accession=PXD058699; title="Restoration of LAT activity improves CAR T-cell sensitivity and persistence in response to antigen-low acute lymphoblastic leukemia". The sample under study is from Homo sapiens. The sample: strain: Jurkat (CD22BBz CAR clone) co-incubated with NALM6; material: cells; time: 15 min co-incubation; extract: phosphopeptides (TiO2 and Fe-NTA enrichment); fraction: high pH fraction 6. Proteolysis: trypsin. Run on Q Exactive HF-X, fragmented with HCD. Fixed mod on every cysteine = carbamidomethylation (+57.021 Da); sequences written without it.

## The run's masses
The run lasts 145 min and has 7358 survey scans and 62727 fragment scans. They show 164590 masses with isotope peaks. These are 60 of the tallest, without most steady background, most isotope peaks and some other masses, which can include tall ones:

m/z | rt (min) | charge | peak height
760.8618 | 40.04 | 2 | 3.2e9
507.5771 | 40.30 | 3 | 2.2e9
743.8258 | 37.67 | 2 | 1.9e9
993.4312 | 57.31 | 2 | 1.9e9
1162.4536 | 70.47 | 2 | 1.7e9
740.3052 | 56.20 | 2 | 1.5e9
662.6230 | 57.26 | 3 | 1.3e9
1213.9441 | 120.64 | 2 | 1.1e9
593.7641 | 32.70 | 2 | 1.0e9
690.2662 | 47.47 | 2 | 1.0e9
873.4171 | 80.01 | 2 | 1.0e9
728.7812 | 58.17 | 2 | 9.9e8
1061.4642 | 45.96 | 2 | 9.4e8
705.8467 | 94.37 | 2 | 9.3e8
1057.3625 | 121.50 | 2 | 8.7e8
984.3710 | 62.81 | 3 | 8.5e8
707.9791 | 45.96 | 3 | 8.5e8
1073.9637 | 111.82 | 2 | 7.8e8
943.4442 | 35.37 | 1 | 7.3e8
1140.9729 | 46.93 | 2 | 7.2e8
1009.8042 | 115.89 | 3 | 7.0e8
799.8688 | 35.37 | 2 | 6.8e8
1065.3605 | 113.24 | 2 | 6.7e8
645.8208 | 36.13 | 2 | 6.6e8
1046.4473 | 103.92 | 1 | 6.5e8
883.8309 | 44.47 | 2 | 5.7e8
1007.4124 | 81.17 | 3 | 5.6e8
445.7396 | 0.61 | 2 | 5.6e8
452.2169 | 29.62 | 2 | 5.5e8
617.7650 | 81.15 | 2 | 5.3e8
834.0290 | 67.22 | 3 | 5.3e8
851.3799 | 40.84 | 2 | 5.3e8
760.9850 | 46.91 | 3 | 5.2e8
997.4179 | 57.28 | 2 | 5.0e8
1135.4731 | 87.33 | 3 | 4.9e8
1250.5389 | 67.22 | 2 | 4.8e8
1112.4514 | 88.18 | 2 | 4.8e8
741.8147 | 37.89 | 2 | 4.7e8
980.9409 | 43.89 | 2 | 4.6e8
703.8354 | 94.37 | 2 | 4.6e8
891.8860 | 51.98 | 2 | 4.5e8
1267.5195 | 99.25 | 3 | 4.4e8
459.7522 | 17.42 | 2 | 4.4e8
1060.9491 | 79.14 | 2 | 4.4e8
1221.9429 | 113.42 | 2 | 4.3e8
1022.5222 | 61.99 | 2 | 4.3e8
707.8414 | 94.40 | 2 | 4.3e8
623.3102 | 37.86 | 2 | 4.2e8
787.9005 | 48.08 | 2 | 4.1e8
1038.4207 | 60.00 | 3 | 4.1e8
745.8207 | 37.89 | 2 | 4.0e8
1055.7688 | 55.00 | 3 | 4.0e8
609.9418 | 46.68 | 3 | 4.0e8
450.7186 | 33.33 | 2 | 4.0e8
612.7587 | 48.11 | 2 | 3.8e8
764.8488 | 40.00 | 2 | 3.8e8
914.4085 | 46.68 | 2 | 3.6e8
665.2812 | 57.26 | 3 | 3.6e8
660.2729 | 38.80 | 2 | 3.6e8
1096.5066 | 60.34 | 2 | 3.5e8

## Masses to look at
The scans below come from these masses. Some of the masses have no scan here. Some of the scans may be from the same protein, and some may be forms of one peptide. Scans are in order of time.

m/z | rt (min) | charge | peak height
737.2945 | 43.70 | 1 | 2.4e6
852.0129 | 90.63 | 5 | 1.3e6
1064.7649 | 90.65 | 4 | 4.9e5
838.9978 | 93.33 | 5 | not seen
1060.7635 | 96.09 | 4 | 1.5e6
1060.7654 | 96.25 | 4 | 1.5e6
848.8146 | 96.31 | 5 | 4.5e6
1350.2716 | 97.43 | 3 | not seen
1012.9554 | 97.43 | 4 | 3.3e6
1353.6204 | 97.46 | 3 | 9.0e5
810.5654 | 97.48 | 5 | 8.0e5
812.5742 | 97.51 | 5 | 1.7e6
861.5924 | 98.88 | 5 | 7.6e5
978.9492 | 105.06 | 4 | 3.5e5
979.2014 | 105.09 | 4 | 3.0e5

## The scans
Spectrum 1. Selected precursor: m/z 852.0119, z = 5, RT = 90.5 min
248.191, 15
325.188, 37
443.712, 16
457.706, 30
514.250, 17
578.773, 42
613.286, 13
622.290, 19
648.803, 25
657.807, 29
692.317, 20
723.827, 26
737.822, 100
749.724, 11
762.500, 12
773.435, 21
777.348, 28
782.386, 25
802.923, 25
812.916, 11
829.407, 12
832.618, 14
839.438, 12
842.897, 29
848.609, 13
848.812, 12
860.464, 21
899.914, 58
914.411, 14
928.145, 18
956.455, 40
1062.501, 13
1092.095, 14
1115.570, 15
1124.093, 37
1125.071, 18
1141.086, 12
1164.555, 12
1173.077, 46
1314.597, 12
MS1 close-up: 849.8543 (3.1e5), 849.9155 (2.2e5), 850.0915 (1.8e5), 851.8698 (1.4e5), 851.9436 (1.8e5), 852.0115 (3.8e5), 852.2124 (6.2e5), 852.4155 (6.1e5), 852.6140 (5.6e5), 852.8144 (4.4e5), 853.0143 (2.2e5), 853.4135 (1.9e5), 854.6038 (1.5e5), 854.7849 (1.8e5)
Peak annotations: {"y2 +PK[Label:2H(4)]": 248.191, "y6": 773.435, "y7 +S": 860.464, "y8+++ +L": 325.188, "y20++": 1173.077, "y20+++": 782.386, "y24+++": 928.145, "b7": 777.348, "b8 +H": 914.411, "b8++": 457.706, "b9++ +L": 514.250, "b10++ +E": 578.773, "b11++ +S": 622.290, "b12 +A": 1314.597, "b12++": 657.807, "b13++ +C": 737.822, "b15++ +PL": 842.897, "b16++ +N": 899.914, "b17++ +L": 956.455, "y20-H3PO4++": 1124.093, "y20-NH3++": 1164.555, "b11-H2O++": 613.286, "b12-H2O++": 648.803, "parent-NH3^5": 848.609, "parent-NH3^5 M+1": 848.812}
Interpretation: DR[Label:13C(6)]EGPTDHLESACPLNLPLQNNHTAADM[Oxidation]YLSPVR[Label:13C(6)]S[Phospho]PK[Label:2H(4)]
Probability correct: 0.85
Lower-ranked matches: other [0.15]
From: Retinoblastoma-associated protein (RB1, P06400)

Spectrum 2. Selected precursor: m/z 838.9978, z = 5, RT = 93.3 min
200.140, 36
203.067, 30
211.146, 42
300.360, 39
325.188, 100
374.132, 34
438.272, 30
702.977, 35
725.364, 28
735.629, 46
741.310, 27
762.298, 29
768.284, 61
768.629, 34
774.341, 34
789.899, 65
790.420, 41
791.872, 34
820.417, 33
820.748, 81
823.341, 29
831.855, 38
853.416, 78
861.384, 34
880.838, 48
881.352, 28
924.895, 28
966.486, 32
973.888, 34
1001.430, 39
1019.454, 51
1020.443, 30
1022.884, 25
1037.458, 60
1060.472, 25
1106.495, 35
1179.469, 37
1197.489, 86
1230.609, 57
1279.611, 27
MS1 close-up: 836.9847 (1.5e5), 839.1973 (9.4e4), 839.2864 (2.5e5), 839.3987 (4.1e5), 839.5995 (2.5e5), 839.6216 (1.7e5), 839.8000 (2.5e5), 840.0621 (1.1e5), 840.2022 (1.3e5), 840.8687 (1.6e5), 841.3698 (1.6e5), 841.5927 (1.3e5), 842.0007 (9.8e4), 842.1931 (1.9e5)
Peak annotations: nothing assigned
Interpretation: unidentified

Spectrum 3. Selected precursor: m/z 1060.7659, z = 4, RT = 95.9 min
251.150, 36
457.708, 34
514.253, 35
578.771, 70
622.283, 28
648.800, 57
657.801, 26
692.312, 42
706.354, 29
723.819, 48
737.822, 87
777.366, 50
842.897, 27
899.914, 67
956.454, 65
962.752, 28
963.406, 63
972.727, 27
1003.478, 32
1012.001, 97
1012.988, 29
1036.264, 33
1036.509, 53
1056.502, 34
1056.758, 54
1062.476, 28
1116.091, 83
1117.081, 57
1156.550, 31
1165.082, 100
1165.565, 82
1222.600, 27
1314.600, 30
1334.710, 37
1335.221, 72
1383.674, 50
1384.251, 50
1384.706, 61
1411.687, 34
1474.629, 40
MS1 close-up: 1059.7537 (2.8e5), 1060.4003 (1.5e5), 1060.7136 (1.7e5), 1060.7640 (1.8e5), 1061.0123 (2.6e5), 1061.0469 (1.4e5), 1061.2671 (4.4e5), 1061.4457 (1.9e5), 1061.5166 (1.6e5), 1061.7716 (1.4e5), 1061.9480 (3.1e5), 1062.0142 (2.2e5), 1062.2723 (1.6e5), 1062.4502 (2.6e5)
Peak annotations: {"y20++": 1165.082, "b8++": 457.708, "b9++ +L": 514.253, "b10 +E": 1156.550, "b10++": 578.771, "b11++ +S": 622.283, "b12 +A": 1314.600, "b12++": 657.801, "b13 +C": 1474.629, "b13++": 737.822, "b15++ +PL": 842.897, "b16++ +N": 899.914, "b17++ +L": 956.454, "y20-H3PO4++": 1116.091, "y24-H3PO4++": 1334.710, "b12-H2O++": 648.800, "parent-H3PO4++++": 1036.264, "parent-NH3++++": 1056.502, "int HL": 251.150, "parent-H3PO4++++ M+1": 1036.509, "parent-NH3++++ M+1": 1056.758, "y24-H3PO4++ M+1": 1335.221}
Interpretation: DR[Label:13C(6)]EGPTDHLESACPLNLPLQNNHTAADMYLSPVR[Label:13C(6)]S[Phospho]PK[Label:2H(4)]
Probability correct: 0.35
Lower-ranked matches: DR[Label:13C(6)]EGPTDHLESACPLNLPLQNNHTAADMYLS[Phospho]PVR[Label:13C(6)]SPK[Label:2H(4)] [0.35]; DR[Label:13C(6)]EGPTDHLESACPLNLPLQNNHTAADMY[Phospho]LSPVR[Label:13C(6)]SPK[Label:2H(4)] [0.15]; other [0.15]
Positional isomers that this scan does not fully resolve.
From: Retinoblastoma-associated protein (RB1, P06400)

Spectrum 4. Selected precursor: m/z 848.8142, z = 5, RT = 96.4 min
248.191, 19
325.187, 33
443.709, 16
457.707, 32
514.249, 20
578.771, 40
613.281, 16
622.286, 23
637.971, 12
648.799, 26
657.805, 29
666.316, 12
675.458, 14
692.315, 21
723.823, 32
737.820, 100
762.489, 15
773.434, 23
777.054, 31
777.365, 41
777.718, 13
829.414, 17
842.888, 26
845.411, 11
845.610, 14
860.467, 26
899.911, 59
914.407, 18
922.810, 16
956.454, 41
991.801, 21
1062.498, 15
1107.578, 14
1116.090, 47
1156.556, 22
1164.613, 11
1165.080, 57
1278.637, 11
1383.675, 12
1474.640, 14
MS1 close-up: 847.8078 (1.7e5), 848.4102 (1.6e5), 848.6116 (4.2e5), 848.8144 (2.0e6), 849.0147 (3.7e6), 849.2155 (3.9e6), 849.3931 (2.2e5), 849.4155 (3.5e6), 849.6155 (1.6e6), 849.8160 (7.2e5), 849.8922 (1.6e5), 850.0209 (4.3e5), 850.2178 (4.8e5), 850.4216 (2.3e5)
Against scan 1, the neutral mass is about 15.99 Da lighter. Shared peaks include that scan's b13++, b15++, b16++, b17++, y2, y6, y7 and y8+++. Moved by the same mass, divided by the ion's charge: scan 1's y20++ to 1165.080, y20+++ to 777.054, y24+++ to 922.810.
Peak annotations: {"y2 +PK[Label:2H(4)]": 248.191, "y6": 773.434, "y7 +S": 860.467, "y8+++ +L": 325.187, "y20++": 1165.080, "y20+++": 777.054, "y22++ +NL": 1278.637, "y24+++ +PL": 922.810, "b8": 914.407, "b8++": 457.707, "b9++ +L": 514.249, "b10++ +E": 578.771, "b11++ +S": 622.286, "b12++ +A": 657.805, "b13 +C": 1474.640, "b13++": 737.820, "b15++ +PL": 842.888, "b16++ +N": 899.911, "b17++ +L": 956.454, "b17+++": 637.971, "b27+++": 991.801, "y6-H3PO4": 675.458, "y7-H3PO4": 762.489, "y20-H3PO4++": 1116.090, "b11-H2O++": 613.281, "b12-H2O++": 648.799, "parent-NH3^5": 845.411, "parent-NH3^5 M+1": 845.610}
Interpretation: DR[Label:13C(6)]EGPTDHLESACPLNLPLQNNHTAADMYLSPVR[Label:13C(6)]S[Phospho]PK[Label:2H(4)]
Probability correct: 0.90
From: Retinoblastoma-associated protein (RB1, P06400)

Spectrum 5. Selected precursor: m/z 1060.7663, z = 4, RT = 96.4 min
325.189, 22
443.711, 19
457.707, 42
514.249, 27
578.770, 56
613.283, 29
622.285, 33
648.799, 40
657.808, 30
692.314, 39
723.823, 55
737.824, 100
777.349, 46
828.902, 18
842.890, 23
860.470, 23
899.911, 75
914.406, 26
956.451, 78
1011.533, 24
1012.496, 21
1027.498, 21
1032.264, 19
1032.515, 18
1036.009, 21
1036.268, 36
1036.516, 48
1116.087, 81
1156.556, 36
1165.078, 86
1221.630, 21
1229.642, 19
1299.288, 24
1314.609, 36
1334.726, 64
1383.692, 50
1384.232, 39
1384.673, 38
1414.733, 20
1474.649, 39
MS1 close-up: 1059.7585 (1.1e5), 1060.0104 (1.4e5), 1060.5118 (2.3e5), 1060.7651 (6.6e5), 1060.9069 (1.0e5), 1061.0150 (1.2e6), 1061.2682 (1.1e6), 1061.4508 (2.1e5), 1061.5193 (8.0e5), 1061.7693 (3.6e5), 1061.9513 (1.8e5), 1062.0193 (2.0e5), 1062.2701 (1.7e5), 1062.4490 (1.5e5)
Peak annotations: {"y7": 860.470, "y8+++ +L": 325.189, "y20++": 1165.078, "y21++ +L": 1221.630, "y24++ +PLN": 1383.692, "b7": 777.349, "b8 +H": 914.406, "b8++": 457.707, "b9 +L": 1027.498, "b9++": 514.249, "b10++ +E": 578.770, "b11++ +S": 622.285, "b12 +A": 1314.609, "b12++": 657.808, "b13 +C": 1474.649, "b13++": 737.824, "b15++ +PL": 842.890, "b16++ +N": 899.911, "b17++ +L": 956.451, "y20-H3PO4++": 1116.087, "y20-NH3++": 1156.556, "y22-H3PO4++": 1229.642, "y24-H3PO4++": 1334.726, "y25-H3PO4++": 1414.733, "b11-H2O++": 613.283, "b12-H2O++": 648.799, "parent-H3PO4++++": 1036.268, "parent-H3PO4++++ M+1": 1036.516}
Interpretation: DR[Label:13C(6)]EGPTDHLESACPLNLPLQNNHTAADMYLS[Phospho]PVR[Label:13C(6)]SPK[Label:2H(4)]
Probability correct: 0.45
Lower-ranked matches: DR[Label:13C(6)]EGPTDHLESACPLNLPLQNNHTAADMYLSPVR[Label:13C(6)]S[Phospho]PK[Label:2H(4)] [0.40]
Positional isomers that this scan does not fully resolve.
From: Retinoblastoma-associated protein (RB1, P06400)

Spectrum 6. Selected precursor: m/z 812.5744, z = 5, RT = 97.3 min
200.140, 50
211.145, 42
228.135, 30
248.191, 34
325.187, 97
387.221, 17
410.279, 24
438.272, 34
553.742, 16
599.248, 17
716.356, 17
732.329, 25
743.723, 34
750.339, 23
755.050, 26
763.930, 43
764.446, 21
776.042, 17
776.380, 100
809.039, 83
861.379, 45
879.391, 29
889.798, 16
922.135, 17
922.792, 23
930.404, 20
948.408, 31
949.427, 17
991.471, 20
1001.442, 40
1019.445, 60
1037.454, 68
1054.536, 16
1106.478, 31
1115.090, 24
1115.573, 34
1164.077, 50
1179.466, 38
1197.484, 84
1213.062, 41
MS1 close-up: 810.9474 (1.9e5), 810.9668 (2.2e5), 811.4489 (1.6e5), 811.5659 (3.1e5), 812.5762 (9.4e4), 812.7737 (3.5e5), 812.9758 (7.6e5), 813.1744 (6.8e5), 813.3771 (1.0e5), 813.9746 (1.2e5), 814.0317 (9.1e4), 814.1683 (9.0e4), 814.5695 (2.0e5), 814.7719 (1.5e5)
Peak annotations: {"y2 +PK[Label:2H(4)]": 248.191, "y6++": 387.221, "y14++": 861.379, "y20++": 1213.062, "y20+++": 809.039, "b7": 750.339, "b8 +E": 879.391, "b10 +SA": 1037.454, "b11 +C": 1197.484, "b11++": 599.248, "y20-H3PO4++": 1164.077, "b7-H2O": 732.329, "b9-H2O": 948.408, "b10-H2O": 1019.445, "b11-H2O": 1179.466, "int LN-CO": 200.140, "int PL": 211.145, "int LN": 228.135, "int PLN": 325.187, "int PLNL": 438.272}
Interpretation: EGPTDHLESACPLNLPLQNNHTAADM[Oxidation]YLS[Phospho]PVR[Label:13C(6)]S[Phospho]PK[Label:2H(4)]
Probability correct: 0.40
Lower-ranked matches: EGPTDHLESACPLNLPLQNNHTAADM[Oxidation]Y[Phospho]LSPVR[Label:13C(6)]S[Phospho]PK[Label:2H(4)] [0.10]; EGPTDHLESACPLNLPLQNNHT[Phospho]AADM[Oxidation]YLSPVR[Label:13C(6)]S[Phospho]PK[Label:2H(4)] [0.05]; other [0.45]
Positional isomers that this scan does not fully resolve.
From: Retinoblastoma-associated protein (RB1, P06400), if the peptide is right

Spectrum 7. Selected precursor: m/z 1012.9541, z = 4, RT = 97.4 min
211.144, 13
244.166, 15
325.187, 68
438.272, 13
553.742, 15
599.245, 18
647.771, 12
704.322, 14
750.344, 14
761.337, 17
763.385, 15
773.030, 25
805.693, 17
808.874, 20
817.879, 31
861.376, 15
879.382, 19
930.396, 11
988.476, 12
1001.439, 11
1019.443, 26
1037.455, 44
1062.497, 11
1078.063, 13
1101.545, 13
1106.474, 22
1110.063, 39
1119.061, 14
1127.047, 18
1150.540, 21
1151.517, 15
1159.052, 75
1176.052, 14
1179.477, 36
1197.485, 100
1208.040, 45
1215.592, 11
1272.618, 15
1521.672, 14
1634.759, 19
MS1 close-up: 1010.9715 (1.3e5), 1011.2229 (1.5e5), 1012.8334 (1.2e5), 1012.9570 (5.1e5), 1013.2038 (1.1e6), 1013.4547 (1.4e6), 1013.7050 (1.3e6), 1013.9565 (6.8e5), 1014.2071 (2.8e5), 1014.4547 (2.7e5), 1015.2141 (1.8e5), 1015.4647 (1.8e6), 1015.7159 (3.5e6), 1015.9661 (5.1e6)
Peak annotations: {"y2 +PK": 244.166, "y6": 763.385, "y7 +S[Phospho]": 930.396, "y20++": 1208.040, "y20+++": 805.693, "b7": 750.344, "b8 +E": 879.382, "b10 +SA": 1037.455, "b11 +C": 1197.485, "b11++": 599.245, "b12++ +P": 647.771, "b13++ +L": 704.322, "b14 +N": 1521.672, "b14++": 761.337, "b15 +L": 1634.759, "b15++": 817.879, "y20-H3PO4++": 1159.052, "y21-H3PO4++": 1215.592, "y22-H3PO4++": 1272.618, "b8-H2O": 861.376, "b10-H2O": 1019.443, "b11-H2O": 1179.477, "b15-H2O++": 808.874, "parent-H3PO4++++": 988.476, "int PL": 211.144, "int PLN": 325.187, "int PLNL": 438.272}
Interpretation: EGPTDHLESACPLNLPLQNNHTAADM[Oxidation]YLS[Phospho]PVRS[Phospho]PK
Probability correct: 0.85
Lower-ranked matches: other [0.15]
From: Retinoblastoma-associated protein (RB1, P06400)

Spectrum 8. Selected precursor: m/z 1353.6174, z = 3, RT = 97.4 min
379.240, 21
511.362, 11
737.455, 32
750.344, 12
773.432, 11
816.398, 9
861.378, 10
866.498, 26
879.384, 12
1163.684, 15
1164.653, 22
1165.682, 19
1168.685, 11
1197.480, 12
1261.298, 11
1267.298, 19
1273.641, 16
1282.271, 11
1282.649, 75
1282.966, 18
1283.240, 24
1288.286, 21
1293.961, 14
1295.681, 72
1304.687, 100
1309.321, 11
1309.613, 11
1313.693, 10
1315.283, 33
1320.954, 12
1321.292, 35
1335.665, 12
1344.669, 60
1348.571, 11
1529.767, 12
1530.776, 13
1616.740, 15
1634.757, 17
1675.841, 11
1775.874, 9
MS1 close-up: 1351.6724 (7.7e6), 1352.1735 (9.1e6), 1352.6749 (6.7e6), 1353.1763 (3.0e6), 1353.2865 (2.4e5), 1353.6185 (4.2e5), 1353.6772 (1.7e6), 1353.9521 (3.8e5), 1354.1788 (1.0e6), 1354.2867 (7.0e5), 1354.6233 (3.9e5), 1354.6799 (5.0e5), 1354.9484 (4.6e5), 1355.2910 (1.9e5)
Peak annotations: {"y6": 773.432, "y14++": 861.378, "b7": 750.344, "b8 +E": 879.384, "b11 +SAC": 1197.480, "b15": 1634.757, "b15-H2O": 1616.740, "parent-H3PO4+++": 1320.954, "parent-H3PO4+++ M+1": 1321.292}
Interpretation: EGPTDHLESACPLNLPLQNNHTAADM[Oxidation]YLS[Phospho]PVR[Label:13C(6)]S[Phospho]PK[Label:2H(4)]
Probability correct: 0.45
Lower-ranked matches: EGPTDHLESACPLNLPLQNNHT[Phospho]AADM[Oxidation]YLSPVR[Label:13C(6)]S[Phospho]PK[Label:2H(4)] [0.05]; other [0.50]
Positional isomers that this scan does not fully resolve.
From: Retinoblastoma-associated protein (RB1, P06400), if the peptide is right

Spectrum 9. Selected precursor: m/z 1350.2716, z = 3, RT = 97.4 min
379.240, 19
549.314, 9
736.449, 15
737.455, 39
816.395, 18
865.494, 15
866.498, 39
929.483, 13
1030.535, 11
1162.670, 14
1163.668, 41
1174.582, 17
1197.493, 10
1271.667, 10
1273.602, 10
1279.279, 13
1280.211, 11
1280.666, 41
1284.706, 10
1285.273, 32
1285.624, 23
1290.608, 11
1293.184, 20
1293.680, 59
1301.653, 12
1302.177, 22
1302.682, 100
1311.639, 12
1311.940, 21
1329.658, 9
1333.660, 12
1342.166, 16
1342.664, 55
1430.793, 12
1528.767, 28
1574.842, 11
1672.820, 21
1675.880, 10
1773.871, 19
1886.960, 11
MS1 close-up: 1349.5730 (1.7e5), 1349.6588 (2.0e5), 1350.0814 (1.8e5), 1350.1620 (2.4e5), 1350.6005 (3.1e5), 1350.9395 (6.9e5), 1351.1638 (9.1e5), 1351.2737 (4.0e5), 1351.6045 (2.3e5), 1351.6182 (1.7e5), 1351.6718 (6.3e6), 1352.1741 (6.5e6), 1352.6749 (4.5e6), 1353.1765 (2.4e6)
Peak annotations: {"y10": 1273.602, "y14++": 816.395, "y23-NH3++": 1329.658}
Interpretation: EGPT[Phospho]DHLESACPLNLPLQNNHTAADM[Oxidation]YLSPVRS[Phospho]PK
Probability correct: 0.15
Lower-ranked matches: EGPT[Phospho]DHLESACPLNLPLQNNHTAADM[Oxidation]YLS[Phospho]PVRSPK [0.10]; EGPTDHLESACPLNLPLQNNHTAADM[Oxidation]YLS[Phospho]PVRS[Phospho]PK [0.10]; EGPTDHLES[Phospho]ACPLNLPLQNNHTAADM[Oxidation]YLSPVRS[Phospho]PK [0.05]; other [0.60]
Positional isomers that this scan does not fully resolve.
From: Retinoblastoma-associated protein (RB1, P06400), if the peptide is right

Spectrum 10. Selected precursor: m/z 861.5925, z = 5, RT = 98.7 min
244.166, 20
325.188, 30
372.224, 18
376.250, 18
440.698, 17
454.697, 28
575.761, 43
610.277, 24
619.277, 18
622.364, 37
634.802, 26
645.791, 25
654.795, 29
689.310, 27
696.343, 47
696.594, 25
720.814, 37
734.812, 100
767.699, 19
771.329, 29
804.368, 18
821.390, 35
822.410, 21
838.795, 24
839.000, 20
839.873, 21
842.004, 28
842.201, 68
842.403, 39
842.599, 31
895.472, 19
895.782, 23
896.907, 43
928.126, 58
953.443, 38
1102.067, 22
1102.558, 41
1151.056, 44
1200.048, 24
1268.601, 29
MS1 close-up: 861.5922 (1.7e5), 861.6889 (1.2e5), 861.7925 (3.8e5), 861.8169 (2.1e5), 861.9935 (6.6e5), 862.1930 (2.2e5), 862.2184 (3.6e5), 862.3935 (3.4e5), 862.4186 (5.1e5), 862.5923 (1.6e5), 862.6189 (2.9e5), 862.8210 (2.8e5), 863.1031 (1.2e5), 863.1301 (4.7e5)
Peak annotations: {"y2 +PK": 244.166, "y20++": 1200.048, "b7": 771.329, "b8++ +H": 454.697, "b10++ +LE": 575.761, "b11++ +S": 619.277, "b12++ +A": 654.795, "b13++ +C": 734.812, "b15++ +PL": 839.873, "b16++ +N": 896.907, "b17++ +L": 953.443, "y20-H3PO4++": 1151.056, "b11-H2O++": 610.277, "b12-H2O++": 645.791, "parent-H3PO4^5": 842.004, "int PLN": 325.188, "parent-H3PO4^5 M+1": 842.201, "parent-H3PO4^5 M+2": 842.403, "parent-H3PO4^5 M+3": 842.599}
Interpretation: DREGPTDHLESACPLNLPLQNNHTAADMYLS[Phospho]PVRS[Phospho]PK
Probability correct: 0.70
Lower-ranked matches: DREGPTDHLESACPLNLPLQNNHTAADMY[Phospho]LSPVRS[Phospho]PK [0.05]; DREGPTDHLESACPLNLPLQNNHTAADMY[Phospho]LS[Phospho]PVRSPK [0.05]; other [0.20]
Positional isomers that this scan does not fully resolve.
From: Retinoblastoma-associated protein (RB1, P06400), if the peptide is right

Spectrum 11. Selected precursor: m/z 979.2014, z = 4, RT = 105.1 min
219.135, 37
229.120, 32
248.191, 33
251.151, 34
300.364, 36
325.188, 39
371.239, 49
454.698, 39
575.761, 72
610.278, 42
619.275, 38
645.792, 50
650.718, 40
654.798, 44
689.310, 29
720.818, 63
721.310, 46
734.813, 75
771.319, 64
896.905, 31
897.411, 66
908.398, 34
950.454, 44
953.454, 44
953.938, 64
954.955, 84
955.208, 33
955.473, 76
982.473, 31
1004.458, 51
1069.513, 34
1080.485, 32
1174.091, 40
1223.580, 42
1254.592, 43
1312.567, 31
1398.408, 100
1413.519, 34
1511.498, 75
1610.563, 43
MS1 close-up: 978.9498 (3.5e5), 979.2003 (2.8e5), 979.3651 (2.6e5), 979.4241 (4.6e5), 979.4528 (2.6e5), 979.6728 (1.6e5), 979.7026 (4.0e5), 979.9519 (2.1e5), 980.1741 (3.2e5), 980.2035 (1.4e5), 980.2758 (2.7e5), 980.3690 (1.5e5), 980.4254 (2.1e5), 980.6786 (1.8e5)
Peak annotations: {"y3 +PVR": 371.239, "y12++": 720.818, "y17++": 1004.458, "b7": 771.319, "b8 +H": 908.398, "b8++": 454.698, "b10++ +LE": 575.761, "b11++ +S": 619.275, "b12++ +A": 654.798, "b13++ +C": 734.813, "b16++ +PLN": 896.905, "b17++ +L": 953.454, "b11-H2O++": 610.278, "b12-H2O++": 645.792, "int PLN": 325.188, "b16++ M+1": 897.411}
Interpretation: DREGPTDHLESACPLNLPLQNN[Deamidated]HTAADMY[Phospho]LSPVR at M+1
Probability correct: 0.45
Lower-ranked matches: DREGPTDHLESACPLNLPLQN[Deamidated]NHTAADMY[Phospho]LSPVR at M+1 [0.35]; DREGPTDHLESACPLNLPLQ[Deamidated]NNHTAADMY[Phospho]LSPVR at M+1 [0.10]
From: Retinoblastoma-associated protein (RB1, P06400)

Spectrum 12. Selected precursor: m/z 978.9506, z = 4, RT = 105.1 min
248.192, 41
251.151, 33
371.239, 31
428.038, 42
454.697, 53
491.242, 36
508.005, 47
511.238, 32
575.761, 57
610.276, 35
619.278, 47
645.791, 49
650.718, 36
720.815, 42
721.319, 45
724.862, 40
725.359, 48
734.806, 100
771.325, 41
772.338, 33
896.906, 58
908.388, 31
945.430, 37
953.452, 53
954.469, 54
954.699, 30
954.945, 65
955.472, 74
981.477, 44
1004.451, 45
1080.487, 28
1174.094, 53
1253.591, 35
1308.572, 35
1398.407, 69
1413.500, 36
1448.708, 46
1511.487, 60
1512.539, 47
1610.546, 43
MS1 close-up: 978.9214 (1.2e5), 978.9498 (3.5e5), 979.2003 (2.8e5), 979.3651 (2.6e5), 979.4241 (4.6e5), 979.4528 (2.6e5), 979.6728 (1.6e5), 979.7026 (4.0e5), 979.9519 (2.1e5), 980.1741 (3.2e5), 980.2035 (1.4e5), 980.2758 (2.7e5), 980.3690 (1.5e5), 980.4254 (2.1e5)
Peak annotations: {"y3 +PVR": 371.239, "y7": 945.430, "y12++": 720.815, "y17++": 1004.451, "b7": 771.325, "b8 +H": 908.388, "b8++": 454.697, "b9++ +L": 511.238, "b10++ +E": 575.761, "b11++ +S": 619.278, "b12 +A": 1308.572, "b13++ +C": 734.806, "b16++ +PLN": 896.906, "b17++ +L": 953.452, "b11-H2O++": 610.276, "b12-H2O++": 645.791, "parent-H3PO4++++": 954.469, "int HL": 251.151, "y12++ M+1": 721.319}
Interpretation: DREGPTDHLESACPLNLPLQNN[Deamidated]HTAADMY[Phospho]LSPVR
Probability correct: 0.45
Lower-ranked matches: DREGPTDHLESACPLNLPLQN[Deamidated]NHTAADMY[Phospho]LSPVR [0.35]; DREGPTDHLESACPLNLPLQ[Deamidated]NNHTAADMY[Phospho]LSPVR [0.10]
From: Retinoblastoma-associated protein (RB1, P06400)

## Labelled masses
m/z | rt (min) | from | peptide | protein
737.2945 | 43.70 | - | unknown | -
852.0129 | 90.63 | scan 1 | DR[Label:13C(6)]EGPTDHLESACPLNLPLQNNHTAADM[Oxidation]YLSPVR[Label:13C(6)]S[Phospho]PK[Label:2H(4)] | RB1
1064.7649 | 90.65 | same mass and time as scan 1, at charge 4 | DR[Label:13C(6)]EGPTDHLESACPLNLPLQNNHTAADM[Oxidation]YLSPVR[Label:13C(6)]S[Phospho]PK[Label:2H(4)] | RB1
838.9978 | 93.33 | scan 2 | unknown | -
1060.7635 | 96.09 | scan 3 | DR[Label:13C(6)]EGPTDHLESACPLNLPLQNNHTAADMYLSPVR[Label:13C(6)]S[Phospho]PK[Label:2H(4)] (site uncertain) | RB1
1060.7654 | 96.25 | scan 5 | DR[Label:13C(6)]EGPTDHLESACPLNLPLQNNHTAADMYLS[Phospho]PVR[Label:13C(6)]SPK[Label:2H(4)] (site uncertain) | RB1
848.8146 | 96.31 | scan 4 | DR[Label:13C(6)]EGPTDHLESACPLNLPLQNNHTAADMYLSPVR[Label:13C(6)]S[Phospho]PK[Label:2H(4)] | RB1
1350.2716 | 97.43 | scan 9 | EGPT[Phospho]DHLESACPLNLPLQNNHTAADM[Oxidation]YLSPVRS[Phospho]PK (only a guess) | RB1, if the peptide is right
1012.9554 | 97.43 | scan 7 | EGPTDHLESACPLNLPLQNNHTAADM[Oxidation]YLS[Phospho]PVRS[Phospho]PK | RB1
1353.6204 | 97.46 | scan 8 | EGPTDHLESACPLNLPLQNNHTAADM[Oxidation]YLS[Phospho]PVR[Label:13C(6)]S[Phospho]PK[Label:2H(4)] (only a guess) | RB1, if the peptide is right
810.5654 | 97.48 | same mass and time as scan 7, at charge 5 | EGPTDHLESACPLNLPLQNNHTAADM[Oxidation]YLS[Phospho]PVRS[Phospho]PK | RB1
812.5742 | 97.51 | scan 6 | EGPTDHLESACPLNLPLQNNHTAADM[Oxidation]YLS[Phospho]PVR[Label:13C(6)]S[Phospho]PK[Label:2H(4)] (only a guess) | RB1, if the peptide is right
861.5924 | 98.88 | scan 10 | DREGPTDHLESACPLNLPLQNNHTAADMYLS[Phospho]PVRS[Phospho]PK (uncertain) | RB1, if the peptide is right
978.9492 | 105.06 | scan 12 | DREGPTDHLESACPLNLPLQNN[Deamidated]HTAADMY[Phospho]LSPVR (uncertain) | RB1
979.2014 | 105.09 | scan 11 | DREGPTDHLESACPLNLPLQNN[Deamidated]HTAADMY[Phospho]LSPVR at M+1 (uncertain) | RB1

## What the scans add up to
- Scans 1, 3, 4, 5, 7, 11 and 12: 3 peptides of Retinoblastoma-associated protein (RB1, P06400). These scans cover residues 578-614 of its 928 residues. Scans 6, 8, 9 and 10 may belong here too.